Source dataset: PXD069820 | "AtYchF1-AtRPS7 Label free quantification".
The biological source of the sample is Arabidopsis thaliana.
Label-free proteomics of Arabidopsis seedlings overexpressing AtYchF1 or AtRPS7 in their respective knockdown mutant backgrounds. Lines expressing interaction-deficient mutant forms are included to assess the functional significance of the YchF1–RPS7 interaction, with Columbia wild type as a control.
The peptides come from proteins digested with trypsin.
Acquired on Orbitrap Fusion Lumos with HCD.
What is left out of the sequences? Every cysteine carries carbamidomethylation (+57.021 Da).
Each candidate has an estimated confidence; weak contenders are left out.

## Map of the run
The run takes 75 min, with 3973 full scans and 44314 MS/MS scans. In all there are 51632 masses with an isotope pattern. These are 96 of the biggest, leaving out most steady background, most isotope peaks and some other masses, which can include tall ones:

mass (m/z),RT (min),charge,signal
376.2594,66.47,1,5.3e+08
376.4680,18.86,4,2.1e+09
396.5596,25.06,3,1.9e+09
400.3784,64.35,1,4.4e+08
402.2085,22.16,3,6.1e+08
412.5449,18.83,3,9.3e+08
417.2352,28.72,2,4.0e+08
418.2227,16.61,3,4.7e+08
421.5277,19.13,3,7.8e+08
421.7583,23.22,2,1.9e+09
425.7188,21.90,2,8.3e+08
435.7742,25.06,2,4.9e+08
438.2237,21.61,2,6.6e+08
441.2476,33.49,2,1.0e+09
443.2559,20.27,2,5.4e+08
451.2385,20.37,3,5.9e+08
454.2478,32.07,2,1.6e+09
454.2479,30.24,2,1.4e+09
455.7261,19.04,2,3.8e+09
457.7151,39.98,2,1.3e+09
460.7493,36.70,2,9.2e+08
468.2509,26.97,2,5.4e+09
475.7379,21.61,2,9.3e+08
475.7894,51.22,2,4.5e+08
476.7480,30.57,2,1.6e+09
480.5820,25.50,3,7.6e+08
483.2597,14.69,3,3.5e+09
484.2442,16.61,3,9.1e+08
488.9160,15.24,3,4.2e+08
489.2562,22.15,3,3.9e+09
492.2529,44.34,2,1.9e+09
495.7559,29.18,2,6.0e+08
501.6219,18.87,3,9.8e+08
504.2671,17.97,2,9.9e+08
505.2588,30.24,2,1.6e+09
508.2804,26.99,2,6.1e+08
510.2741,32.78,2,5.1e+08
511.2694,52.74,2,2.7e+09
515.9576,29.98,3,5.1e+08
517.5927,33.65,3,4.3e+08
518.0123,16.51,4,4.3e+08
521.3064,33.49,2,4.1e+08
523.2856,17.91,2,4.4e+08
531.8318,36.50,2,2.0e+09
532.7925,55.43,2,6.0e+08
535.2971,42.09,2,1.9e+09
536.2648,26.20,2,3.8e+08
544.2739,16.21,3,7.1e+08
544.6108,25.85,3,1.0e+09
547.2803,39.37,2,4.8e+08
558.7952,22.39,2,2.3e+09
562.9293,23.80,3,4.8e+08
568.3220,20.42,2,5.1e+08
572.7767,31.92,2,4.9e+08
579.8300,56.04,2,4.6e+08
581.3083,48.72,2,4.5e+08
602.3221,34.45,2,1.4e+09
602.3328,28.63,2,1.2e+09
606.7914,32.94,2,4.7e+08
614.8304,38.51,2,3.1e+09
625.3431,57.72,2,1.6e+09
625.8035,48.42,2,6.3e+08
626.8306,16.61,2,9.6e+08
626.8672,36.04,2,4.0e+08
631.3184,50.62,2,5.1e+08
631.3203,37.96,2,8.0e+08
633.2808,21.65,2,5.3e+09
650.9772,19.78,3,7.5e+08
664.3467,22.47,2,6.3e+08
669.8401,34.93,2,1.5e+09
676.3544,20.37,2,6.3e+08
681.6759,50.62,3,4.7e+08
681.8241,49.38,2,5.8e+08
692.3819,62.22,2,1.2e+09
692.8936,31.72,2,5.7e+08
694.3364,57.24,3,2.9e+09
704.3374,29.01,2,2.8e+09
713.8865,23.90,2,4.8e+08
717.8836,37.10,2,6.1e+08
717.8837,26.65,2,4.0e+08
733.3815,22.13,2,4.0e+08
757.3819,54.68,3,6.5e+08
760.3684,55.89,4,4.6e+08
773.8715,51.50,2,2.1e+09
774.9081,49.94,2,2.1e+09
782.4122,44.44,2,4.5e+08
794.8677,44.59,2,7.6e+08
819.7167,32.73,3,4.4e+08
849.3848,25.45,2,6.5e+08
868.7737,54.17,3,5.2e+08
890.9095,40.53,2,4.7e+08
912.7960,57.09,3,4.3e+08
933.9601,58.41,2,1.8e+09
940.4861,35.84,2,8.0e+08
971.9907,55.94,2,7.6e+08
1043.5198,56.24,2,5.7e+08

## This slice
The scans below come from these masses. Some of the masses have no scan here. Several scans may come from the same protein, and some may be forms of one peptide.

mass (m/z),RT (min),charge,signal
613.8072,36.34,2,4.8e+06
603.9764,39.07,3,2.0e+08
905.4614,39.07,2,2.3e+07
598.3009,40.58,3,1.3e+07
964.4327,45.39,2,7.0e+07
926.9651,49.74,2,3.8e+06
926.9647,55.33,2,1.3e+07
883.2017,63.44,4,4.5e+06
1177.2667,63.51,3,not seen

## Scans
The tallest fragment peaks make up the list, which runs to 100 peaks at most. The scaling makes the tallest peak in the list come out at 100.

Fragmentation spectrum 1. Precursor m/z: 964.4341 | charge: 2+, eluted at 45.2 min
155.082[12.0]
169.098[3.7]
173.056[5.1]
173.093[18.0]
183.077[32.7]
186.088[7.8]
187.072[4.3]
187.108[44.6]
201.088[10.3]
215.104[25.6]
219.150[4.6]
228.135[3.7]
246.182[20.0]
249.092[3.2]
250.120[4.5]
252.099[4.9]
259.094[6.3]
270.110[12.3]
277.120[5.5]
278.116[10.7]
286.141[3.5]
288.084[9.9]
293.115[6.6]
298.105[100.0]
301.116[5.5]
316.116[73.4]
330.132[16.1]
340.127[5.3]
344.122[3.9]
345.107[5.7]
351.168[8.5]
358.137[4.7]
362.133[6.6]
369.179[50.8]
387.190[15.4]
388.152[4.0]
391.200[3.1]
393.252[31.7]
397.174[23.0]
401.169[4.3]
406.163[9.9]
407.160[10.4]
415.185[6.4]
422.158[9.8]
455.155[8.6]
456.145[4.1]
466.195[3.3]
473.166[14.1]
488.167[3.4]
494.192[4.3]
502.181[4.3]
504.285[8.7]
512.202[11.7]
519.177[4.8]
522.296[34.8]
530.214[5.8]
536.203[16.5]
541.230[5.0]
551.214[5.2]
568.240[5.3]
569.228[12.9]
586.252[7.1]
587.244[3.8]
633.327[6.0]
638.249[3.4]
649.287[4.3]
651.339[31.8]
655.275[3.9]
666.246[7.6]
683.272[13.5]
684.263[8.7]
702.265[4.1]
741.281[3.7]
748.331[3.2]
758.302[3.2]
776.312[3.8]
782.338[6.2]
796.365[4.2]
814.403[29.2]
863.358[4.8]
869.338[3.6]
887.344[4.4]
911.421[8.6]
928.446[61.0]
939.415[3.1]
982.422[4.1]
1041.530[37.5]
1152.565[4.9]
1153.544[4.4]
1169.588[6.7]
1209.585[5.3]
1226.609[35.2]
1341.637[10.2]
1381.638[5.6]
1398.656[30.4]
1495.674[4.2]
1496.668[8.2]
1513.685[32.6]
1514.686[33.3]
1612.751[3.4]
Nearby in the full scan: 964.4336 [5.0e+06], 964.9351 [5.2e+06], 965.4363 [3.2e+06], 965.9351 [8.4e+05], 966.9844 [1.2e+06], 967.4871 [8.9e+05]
Fragment ions: 173.056 = internal DG, 173.093 = a2, 183.077 = b2-H2O, 186.088 = internal GQ, 187.072 = internal AD, 187.108 = internal DV-CO, 201.088 = b2, 215.104 = internal DV, 228.135 = internal IN, 246.182 = y2, 250.120 = internal NY-CO, 259.094 = internal EE, 277.120 = internal EF, 278.116 = internal NY, 286.141 = internal ADV, 288.084 = internal DGD, 293.115 = internal YE, 298.105 = b3-H2O, 301.116 = internal DGQ, 316.116 = b3, 330.132 = internal DVD, 345.107 = internal DGDG, 358.137 = internal GDGQ, 387.190 = a4, 388.152 = internal EEF-H2O, 391.200 = internal INY, 393.252 = y3, 397.174 = b4-H2O, 401.169 = internal ADVD, 406.163 = internal EEF, 407.160 = internal NYE, 415.185 = b4, 422.158 = internal YEE, 504.285 = y4-H2O, 512.202 = b5-H2O, 522.296 = y4, 530.214 = b5, 536.203 = internal NYEE, 569.228 = b6-H2O, 633.327 = y5-H2O, 651.339 = y5, 702.265 = b7, 741.281 = b8-H2O, 814.403 = y6, 869.338 = b9-H2O, 887.344 = b9, 911.421 = y7-NH3, 928.446 = y7, 982.422 = b10-H2O, 1041.530 = y8, 1152.565 = y9-NH3, 1169.588 = y9, 1209.585 = y10-NH3, 1226.609 = y10, 1341.637 = y11, 1381.638 = y12-NH3, 1398.656 = y12, 1495.674 = y13-H2O, 1496.668 = y13-NH3, 1513.685 = y13, 1514.686 = y13 M+1, 1612.751 = y14
Peptide: EADVDGDGQINYEEFVK, almost certain, 99%
Protein: Calmodulin-2 (CAM2, P0DH97) (or a close relative)

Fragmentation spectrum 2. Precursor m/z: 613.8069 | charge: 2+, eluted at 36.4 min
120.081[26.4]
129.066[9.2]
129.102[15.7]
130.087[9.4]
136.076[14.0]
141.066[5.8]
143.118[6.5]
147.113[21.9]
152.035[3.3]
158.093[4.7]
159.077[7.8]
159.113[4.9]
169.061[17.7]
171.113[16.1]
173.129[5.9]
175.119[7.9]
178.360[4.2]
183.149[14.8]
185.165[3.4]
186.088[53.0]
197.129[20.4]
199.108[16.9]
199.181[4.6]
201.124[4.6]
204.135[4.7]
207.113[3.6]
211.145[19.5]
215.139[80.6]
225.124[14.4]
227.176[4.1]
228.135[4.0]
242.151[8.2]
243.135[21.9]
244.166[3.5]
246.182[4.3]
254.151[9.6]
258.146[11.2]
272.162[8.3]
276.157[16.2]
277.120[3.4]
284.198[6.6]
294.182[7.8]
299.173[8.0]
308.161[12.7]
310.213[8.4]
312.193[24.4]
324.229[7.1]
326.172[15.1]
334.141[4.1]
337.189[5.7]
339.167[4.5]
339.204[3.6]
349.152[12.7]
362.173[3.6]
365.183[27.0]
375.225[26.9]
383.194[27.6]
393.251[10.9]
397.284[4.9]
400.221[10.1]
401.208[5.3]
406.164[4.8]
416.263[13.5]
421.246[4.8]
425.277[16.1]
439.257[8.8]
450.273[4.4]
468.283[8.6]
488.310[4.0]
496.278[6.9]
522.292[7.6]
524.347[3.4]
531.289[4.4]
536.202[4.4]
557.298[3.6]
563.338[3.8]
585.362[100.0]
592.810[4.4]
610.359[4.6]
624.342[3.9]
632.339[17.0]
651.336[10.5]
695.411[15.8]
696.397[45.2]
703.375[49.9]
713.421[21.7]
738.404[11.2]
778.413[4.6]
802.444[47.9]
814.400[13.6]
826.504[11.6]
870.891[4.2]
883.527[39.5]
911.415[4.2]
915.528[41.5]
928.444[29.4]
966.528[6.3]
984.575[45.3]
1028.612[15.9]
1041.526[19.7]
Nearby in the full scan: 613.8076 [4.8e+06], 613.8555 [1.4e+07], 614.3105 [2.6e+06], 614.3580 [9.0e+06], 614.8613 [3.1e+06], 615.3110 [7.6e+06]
Against scan 1, this peptide measures about 701.25 Da lighter. Recurring here: scan 1's y2, y3, y4, y5, y6, y7 and y8. Shifted by that mass: scan 1's b9 to 186.088 (b2 here).
Fragment ions: 120.081 = F immonium, 129.102 = y1-H2O, 130.087 = y1-NH3, 136.076 = Y immonium, 147.113 = y1, 158.093 = a2, 169.061 = b2-NH3, 186.088 = b2, 246.182 = y2, 299.173 = b3, 326.172 = y5²⁺, 393.251 = y3, 522.292 = y4, 651.336 = y5, 814.400 = y6, 911.415 = y7-NH3, 928.444 = y7, 1041.526 = y8
Peptide: GQINYEEFVK, almost certain, 99%
Protein: Calmodulin-2 (CAM2, P0DH97) (or a close relative)

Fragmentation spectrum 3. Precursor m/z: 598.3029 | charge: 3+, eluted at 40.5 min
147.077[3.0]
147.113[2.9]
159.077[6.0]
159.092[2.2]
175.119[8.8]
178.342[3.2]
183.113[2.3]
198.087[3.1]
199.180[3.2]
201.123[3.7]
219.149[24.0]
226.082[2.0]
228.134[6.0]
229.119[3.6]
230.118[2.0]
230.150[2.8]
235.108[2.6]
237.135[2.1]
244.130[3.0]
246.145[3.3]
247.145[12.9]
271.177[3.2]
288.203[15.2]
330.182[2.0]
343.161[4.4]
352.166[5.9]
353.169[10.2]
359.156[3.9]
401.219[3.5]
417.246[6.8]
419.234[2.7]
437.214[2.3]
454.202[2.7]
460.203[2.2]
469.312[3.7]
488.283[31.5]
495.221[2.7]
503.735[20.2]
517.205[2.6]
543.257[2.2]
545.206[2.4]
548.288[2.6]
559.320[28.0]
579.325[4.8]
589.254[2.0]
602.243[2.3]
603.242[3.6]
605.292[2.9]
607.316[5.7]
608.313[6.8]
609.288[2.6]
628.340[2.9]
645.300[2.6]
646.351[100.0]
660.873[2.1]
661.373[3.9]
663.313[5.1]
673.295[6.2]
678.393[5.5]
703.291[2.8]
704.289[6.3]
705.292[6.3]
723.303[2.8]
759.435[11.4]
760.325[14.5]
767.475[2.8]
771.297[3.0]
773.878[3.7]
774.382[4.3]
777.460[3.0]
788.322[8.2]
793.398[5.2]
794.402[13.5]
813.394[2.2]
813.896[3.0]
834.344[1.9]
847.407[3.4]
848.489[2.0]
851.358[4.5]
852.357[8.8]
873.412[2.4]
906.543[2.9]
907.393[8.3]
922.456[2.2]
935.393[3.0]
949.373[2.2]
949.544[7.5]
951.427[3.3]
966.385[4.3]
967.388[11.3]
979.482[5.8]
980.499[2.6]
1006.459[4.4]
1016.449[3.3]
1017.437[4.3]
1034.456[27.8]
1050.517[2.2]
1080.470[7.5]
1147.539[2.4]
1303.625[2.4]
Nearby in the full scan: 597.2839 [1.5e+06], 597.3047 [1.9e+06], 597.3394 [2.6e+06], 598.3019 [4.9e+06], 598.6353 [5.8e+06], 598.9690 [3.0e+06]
Fragment ions: 159.077 = internal SA, 175.119 = y1, 183.113 = internal IS-H2O, 198.087 = internal QN(-nh3)-CO, 201.123 = internal IS, 219.149 = a2, 226.082 = internal QN(-nh3), 244.130 = internal DK, 247.145 = b2, 271.177 = y2-NH3, 288.203 = y2, 359.156 = internal DKD, 417.246 = y3, 488.283 = y4, 559.320 = y5, 605.292 = b5, 628.340 = y6-H2O, 646.351 = y6, 759.435 = y7, 773.878 = y14²⁺, 774.382 = y14²⁺ M+1, 847.407 = y15²⁺, 1006.459 = a9, 1016.449 = b9-H2O, 1017.437 = b9-NH3, 1034.456 = b9, 1147.539 = b10, 1303.625 = y12
Peptide: VFDKDQN(-nh3)GFISAAELR, about even, 40% or VFDKDQ(-nh3)NGFISAAELR, less likely, 30%
Positional isomers that this scan does not fully resolve.
Protein: Calmodulin-2 (CAM2, P0DH97) (or a close relative), if the peptide is right

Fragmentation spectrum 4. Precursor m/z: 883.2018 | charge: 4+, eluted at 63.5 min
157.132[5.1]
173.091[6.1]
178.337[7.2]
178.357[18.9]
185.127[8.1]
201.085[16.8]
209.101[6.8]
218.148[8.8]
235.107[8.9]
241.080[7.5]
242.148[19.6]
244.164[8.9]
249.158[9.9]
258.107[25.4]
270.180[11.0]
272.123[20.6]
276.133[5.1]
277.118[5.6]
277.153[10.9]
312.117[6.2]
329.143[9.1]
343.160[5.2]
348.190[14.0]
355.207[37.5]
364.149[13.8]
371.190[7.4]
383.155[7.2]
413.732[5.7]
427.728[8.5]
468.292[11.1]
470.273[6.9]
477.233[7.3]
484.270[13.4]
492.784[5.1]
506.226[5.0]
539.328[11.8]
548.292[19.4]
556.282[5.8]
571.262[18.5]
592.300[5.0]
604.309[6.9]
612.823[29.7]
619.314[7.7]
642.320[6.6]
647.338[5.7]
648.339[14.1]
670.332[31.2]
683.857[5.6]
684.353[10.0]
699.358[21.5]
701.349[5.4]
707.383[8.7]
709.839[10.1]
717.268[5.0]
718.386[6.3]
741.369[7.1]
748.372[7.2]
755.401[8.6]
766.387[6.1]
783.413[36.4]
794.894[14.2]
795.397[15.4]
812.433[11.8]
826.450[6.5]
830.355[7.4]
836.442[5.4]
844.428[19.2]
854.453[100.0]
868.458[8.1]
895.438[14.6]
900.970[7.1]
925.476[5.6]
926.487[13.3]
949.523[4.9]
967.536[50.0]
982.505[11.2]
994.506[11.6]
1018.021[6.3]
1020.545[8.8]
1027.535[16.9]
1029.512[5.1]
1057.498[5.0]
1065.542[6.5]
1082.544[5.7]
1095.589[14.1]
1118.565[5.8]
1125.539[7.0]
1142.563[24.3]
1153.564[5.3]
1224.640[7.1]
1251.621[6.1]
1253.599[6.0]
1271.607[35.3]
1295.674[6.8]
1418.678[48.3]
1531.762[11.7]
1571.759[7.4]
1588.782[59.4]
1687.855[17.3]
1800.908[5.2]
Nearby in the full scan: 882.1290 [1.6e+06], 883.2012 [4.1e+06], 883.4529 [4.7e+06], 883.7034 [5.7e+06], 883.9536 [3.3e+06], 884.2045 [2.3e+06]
Fragment ions: 157.132 = internal LA-CO, 173.091 = internal EA-CO, 185.127 = internal LA, 201.085 = internal EA, 209.101 = internal HA, 218.148 = y2, 235.107 = internal AY, 242.148 = internal LQ, 249.158 = internal YL-CO, 258.107 = internal QE, 270.180 = internal LVG, 272.123 = internal EAA, 276.133 = b2, 277.118 = internal FE, 277.153 = internal YL, 329.143 = internal QEA, 343.160 = internal AAEA, 348.190 = internal AYL, 355.207 = y3, 364.149 = internal EAY, 371.190 = internal LQE, 427.728 = b8²⁺, 468.292 = y4, 477.233 = internal EAYL, 484.270 = b9²⁺, 539.328 = y5, 548.292 = b10²⁺, 571.262 = b5, 604.309 = b11-NH3²⁺, 612.823 = b11²⁺, 648.339 = b12²⁺, 670.332 = b6, 683.857 = b13²⁺, 699.358 = y6, 709.839 = y12²⁺, 748.372 = b14²⁺, 766.387 = y13²⁺, 783.413 = b7, 794.894 = y14²⁺, 795.397 = y14²⁺ M+1, 812.433 = y7, 836.442 = b8-H2O, 844.428 = y15²⁺, 854.453 = b8, 900.970 = y16²⁺, 926.487 = y8, 949.523 = b9-H2O, 967.536 = b9, 982.505 = y17²⁺, 1018.021 = y18²⁺, 1027.535 = y9, 1082.544 = y19²⁺, 1095.589 = b10, 1125.539 = y10-NH3, 1142.563 = y10, 1153.564 = y21²⁺, 1224.640 = b11, 1253.599 = y11-H2O, 1271.607 = y11, 1295.674 = b12, 1418.678 = y12, 1531.762 = y13, 1571.759 = y14-NH3, 1588.782 = y14, 1687.855 = y15, 1800.908 = y16
Peptide: FQSHAVLALQEAAEAYLVGLFEDTNLCAIHAK, almost certain, 99%
Protein: Histone H3.3 (HTR4, P59169) (or a close relative)

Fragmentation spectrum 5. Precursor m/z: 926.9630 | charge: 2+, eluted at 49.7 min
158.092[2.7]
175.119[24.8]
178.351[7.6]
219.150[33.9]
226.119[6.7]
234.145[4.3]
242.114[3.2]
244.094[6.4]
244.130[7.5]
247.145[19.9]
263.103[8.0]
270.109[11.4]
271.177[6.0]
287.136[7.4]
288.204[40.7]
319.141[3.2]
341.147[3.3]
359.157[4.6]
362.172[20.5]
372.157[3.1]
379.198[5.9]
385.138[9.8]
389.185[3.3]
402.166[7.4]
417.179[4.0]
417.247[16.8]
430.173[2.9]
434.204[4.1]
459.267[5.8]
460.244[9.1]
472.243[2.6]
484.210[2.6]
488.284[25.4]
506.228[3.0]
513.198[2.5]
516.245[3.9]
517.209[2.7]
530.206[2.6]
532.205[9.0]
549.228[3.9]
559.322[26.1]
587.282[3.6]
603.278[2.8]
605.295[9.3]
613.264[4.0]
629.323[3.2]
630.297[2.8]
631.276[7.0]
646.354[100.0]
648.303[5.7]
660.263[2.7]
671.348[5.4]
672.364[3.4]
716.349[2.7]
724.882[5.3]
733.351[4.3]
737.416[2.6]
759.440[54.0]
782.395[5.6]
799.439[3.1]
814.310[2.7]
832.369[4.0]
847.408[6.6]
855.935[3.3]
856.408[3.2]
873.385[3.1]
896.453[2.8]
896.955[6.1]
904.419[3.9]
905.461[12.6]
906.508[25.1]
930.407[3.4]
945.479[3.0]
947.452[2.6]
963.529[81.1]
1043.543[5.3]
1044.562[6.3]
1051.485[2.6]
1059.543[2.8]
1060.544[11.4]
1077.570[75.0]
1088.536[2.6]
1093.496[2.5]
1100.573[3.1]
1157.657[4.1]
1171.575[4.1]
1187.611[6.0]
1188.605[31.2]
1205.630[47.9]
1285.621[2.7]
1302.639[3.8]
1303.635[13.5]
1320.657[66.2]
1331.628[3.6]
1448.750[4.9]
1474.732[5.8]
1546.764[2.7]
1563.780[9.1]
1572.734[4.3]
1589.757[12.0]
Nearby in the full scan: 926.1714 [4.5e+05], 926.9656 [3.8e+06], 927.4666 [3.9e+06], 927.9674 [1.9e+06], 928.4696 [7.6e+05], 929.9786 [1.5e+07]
Fragment ions: no ion series assigned
Peptide: no peptide assigned

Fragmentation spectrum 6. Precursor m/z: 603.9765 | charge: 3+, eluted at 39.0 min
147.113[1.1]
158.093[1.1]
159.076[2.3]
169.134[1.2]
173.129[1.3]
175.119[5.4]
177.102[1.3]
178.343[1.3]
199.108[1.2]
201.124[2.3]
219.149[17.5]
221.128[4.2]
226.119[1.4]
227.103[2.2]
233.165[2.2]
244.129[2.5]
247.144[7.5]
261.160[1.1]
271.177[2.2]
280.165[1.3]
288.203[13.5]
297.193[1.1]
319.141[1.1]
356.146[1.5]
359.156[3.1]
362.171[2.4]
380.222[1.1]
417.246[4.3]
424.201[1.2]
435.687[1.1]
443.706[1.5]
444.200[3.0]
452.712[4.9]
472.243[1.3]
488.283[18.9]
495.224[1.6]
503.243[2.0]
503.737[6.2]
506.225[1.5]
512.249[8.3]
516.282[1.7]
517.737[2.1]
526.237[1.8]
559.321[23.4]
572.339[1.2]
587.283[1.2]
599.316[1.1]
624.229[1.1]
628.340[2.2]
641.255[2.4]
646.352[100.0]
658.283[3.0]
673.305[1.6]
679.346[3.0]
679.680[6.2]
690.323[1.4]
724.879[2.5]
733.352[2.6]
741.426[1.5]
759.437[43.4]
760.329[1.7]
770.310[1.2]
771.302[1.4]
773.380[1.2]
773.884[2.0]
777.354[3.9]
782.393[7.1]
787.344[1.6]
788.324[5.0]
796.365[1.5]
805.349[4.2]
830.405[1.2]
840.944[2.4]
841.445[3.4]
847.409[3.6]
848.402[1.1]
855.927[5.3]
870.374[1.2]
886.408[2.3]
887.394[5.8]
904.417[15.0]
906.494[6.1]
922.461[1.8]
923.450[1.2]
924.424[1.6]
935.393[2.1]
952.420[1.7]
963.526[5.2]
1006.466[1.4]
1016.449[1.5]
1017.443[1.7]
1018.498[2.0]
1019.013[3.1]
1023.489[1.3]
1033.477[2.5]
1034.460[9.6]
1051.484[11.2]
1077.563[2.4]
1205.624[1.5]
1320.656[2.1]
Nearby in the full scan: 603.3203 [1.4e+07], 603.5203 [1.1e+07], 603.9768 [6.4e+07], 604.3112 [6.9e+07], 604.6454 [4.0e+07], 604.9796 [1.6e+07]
Fragment ions: 158.093 = y1-NH3, 159.076 = internal SA, 173.129 = internal IS-CO, 175.119 = y1, 201.124 = internal IS, 219.149 = a2, 233.165 = internal FI-CO, 244.129 = internal DK, 247.144 = b2, 261.160 = internal FI, 271.177 = y2-NH3, 280.165 = y5²⁺, 288.203 = y2, 319.141 = internal NGF, 359.156 = internal DKD, 362.171 = b3, 380.222 = y7²⁺, 417.246 = y3, 424.201 = b7²⁺, 443.706 = b8-H2O²⁺, 444.200 = b8-NH3²⁺, 452.712 = b8²⁺, 488.283 = y4, 506.225 = internal FDKD, 517.737 = b9-NH3²⁺, 559.321 = y5, 587.283 = b5-H2O, 628.340 = y6-H2O, 646.352 = y6, 724.879 = y13²⁺, 733.352 = b6, 741.426 = y7-H2O, 759.437 = y7, 773.380 = y14-H2O²⁺, 773.884 = y14-NH3²⁺, 782.393 = y14²⁺, 855.927 = y15²⁺, 886.408 = b8-H2O, 887.394 = b8-NH3, 904.417 = b8, 963.526 = y9, 1023.489 = a9, 1033.477 = b9-H2O, 1034.460 = b9-NH3, 1051.484 = b9, 1077.563 = y10, 1205.624 = y11, 1320.656 = y12
Peptide: VFDKDQNGFISAAELR, almost certain, 99%
Protein: Calmodulin-2 (CAM2, P0DH97) (or a close relative)

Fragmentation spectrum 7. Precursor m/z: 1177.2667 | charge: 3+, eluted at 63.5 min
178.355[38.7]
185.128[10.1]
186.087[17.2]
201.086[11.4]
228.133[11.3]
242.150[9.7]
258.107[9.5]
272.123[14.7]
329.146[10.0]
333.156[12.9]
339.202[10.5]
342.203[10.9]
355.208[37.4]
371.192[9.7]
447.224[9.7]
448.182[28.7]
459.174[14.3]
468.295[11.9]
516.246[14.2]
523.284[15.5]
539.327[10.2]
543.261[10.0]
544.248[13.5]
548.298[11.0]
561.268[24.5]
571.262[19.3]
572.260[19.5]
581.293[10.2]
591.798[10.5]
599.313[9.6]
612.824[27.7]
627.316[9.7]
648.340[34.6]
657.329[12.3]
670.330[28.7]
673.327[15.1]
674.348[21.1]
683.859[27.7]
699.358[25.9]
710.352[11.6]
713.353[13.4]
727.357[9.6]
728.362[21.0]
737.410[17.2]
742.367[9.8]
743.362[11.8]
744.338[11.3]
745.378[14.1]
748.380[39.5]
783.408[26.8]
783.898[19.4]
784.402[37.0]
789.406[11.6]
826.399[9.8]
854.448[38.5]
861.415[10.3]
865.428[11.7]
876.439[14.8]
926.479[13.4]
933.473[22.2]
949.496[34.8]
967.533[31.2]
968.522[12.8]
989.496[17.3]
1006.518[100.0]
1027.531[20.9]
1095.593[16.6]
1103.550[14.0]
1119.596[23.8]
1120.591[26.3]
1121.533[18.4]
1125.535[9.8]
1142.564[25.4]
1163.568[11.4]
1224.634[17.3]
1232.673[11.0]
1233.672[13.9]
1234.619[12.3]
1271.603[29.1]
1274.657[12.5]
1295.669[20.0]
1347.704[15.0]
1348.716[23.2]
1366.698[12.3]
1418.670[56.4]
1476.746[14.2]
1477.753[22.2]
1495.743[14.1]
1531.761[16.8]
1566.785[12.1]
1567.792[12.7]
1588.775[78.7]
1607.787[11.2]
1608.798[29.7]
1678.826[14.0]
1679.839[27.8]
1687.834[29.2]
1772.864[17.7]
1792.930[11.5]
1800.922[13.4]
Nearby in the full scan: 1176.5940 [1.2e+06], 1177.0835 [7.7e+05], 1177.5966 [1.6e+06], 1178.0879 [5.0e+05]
The same neutral mass as scan 4, at another charge and at about the same time. Recurring here: that scan's y9, y10, y11, y12, y13, y14, y15 and y16.
Fragment ions: 185.128 = internal LA, 201.086 = internal EA, 228.133 = internal NL, 242.150 = internal LQ, 258.107 = internal QE, 272.123 = internal EAA, 329.146 = internal QEA, 355.208 = y3, 371.192 = internal LQE, 447.224 = internal GLFE, 468.295 = y4, 539.327 = y5, 548.298 = b10²⁺, 571.262 = b5, 612.824 = b11²⁺, 648.340 = b12²⁺, 670.330 = b6, 683.859 = b13²⁺, 699.358 = y6, 748.380 = b14²⁺, 783.408 = b7, 783.898 = b15²⁺, 854.448 = b8, 865.428 = b16²⁺, 926.479 = y8, 967.533 = b9, 1027.531 = y9, 1095.593 = b10, 1125.535 = y10-NH3, 1142.564 = y10, 1224.634 = b11, 1271.603 = y11, 1295.669 = b12, 1366.698 = b13, 1418.670 = y12, 1477.753 = b14-H2O, 1495.743 = b14, 1531.761 = y13, 1566.785 = b15, 1567.792 = b15 M+1, 1588.775 = y14, 1687.834 = y15, 1800.922 = y16
Peptide: FQSHAVLALQEAAEAYLVGLFEDTNLCAIHAK, almost certain, 99%
Protein: Histone H3.3 (HTR4, P59169) (or a close relative)
Likely co-fragmented peptide: NAFDLLAMEDLIGPDTLNYVK/2 at m/z 1176.59, with 186.087 = b2, 333.156 = b3, 448.182 = b4, 523.284 = y4, 561.268 = b5, 674.348 = b6, 949.496 = y8, 1006.518 = y9, 1119.596 = y10, 1347.704 = y12, 1476.746 = y13, 1607.787 = y14, 1678.826 = y15

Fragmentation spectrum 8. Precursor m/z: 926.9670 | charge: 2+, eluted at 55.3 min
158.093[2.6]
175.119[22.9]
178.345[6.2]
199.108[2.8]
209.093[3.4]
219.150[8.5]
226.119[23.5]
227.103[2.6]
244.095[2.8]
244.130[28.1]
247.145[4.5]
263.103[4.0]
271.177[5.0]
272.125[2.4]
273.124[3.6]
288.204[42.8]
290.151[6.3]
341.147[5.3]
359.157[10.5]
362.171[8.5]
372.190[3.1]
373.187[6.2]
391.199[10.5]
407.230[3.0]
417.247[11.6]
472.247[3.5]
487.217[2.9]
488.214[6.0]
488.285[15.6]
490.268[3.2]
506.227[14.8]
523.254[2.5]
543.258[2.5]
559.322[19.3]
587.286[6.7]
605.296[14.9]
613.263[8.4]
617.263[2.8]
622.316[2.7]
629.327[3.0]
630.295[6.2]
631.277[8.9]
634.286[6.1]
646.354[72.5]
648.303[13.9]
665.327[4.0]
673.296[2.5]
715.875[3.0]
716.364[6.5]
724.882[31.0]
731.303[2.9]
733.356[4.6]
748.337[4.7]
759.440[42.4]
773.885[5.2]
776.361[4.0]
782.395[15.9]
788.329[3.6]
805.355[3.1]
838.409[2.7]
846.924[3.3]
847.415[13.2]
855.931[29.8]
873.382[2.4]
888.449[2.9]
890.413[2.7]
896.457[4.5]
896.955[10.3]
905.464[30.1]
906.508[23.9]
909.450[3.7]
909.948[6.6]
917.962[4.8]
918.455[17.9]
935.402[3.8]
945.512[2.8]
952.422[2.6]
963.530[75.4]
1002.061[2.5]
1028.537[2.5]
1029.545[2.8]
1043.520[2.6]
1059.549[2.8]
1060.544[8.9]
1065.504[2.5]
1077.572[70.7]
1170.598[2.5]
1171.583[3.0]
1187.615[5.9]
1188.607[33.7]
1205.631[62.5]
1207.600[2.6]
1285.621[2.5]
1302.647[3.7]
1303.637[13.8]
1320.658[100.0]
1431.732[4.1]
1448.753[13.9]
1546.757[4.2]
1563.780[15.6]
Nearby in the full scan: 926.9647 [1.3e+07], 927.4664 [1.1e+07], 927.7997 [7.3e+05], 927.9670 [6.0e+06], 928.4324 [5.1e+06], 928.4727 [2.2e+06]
Relative to scan 6, this peptide measures about 43.01 Da heavier. The peaks in common include scan 6's y7, y9, y10, y11, y12, y13²⁺, y14²⁺ and y15²⁺. Shifted by that mass: scan 6's b2 to 290.151, b6 to 776.361.
Fragment ions: 158.093 = y1-NH3, 175.119 = y1, 244.095 = internal DQ, 244.130 = internal DK, 263.103 = internal FD, 271.177 = y2-NH3, 272.125 = internal AAE, 288.204 = y2, 290.151 = b2, 359.157 = internal DKD, 372.190 = internal KDQ, 391.199 = internal FDK, 417.247 = y3, 487.217 = internal DKDQ, 488.285 = y4, 506.227 = internal FDKD, 559.322 = y5, 629.327 = y6-NH3, 630.295 = b5-H2O, 631.277 = b5-NH3, 646.354 = y6, 648.303 = b5, 715.875 = y13-H2O²⁺, 716.364 = y13-NH3²⁺, 724.882 = y13²⁺, 759.440 = y7, 773.885 = y14-NH3²⁺, 776.361 = b6, 782.395 = y14²⁺, 846.924 = y15-H2O²⁺, 847.415 = y15-NH3²⁺, 855.931 = y15²⁺, 873.382 = b7-NH3, 906.508 = y8, 917.962 = parent-H2O²⁺, 918.455 = parent-NH3²⁺, 945.512 = y9-H2O, 963.530 = y9, 1060.544 = y10-NH3, 1077.572 = y10, 1187.615 = y11-H2O, 1188.607 = y11-NH3, 1205.631 = y11, 1302.647 = y12-H2O, 1303.637 = y12-NH3, 1320.658 = y12, 1431.732 = y13-NH3, 1448.753 = y13, 1546.757 = y14-NH3, 1563.780 = y14
Peptide: (carb)-VFDKDQNGFISAAELR, highly likely, 90%
Protein: Calmodulin-2 (CAM2, P0DH97) (or a close relative)

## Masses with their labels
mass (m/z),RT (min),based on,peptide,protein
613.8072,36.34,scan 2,GQINYEEFVK,CAM2 (or a close relative)
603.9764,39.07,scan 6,VFDKDQNGFISAAELR,CAM2 (or a close relative)
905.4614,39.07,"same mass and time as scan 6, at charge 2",VFDKDQNGFISAAELR,CAM2 (or a close relative)
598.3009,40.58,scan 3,VFDKDQN(-nh3)GFISAAELR (only a guess),"CAM2 (or a close relative), if the peptide is right"
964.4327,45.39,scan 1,EADVDGDGQINYEEFVK,CAM2 (or a close relative)
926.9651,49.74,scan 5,no label,-
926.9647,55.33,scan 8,(carb)-VFDKDQNGFISAAELR,CAM2 (or a close relative)
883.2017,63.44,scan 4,FQSHAVLALQEAAEAYLVGLFEDTNLCAIHAK,HTR4 (or a close relative)
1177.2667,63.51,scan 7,FQSHAVLALQEAAEAYLVGLFEDTNLCAIHAK,HTR4 (or a close relative)

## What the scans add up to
- Scans 1, 2, 6 and 8: 3 peptides of Calmodulin-2 (CAM2, P0DH97). These scans cover residues 92-107 and 128-144 of its 149 residues. Each could also come from a close relative. Scan 3 may belong here too.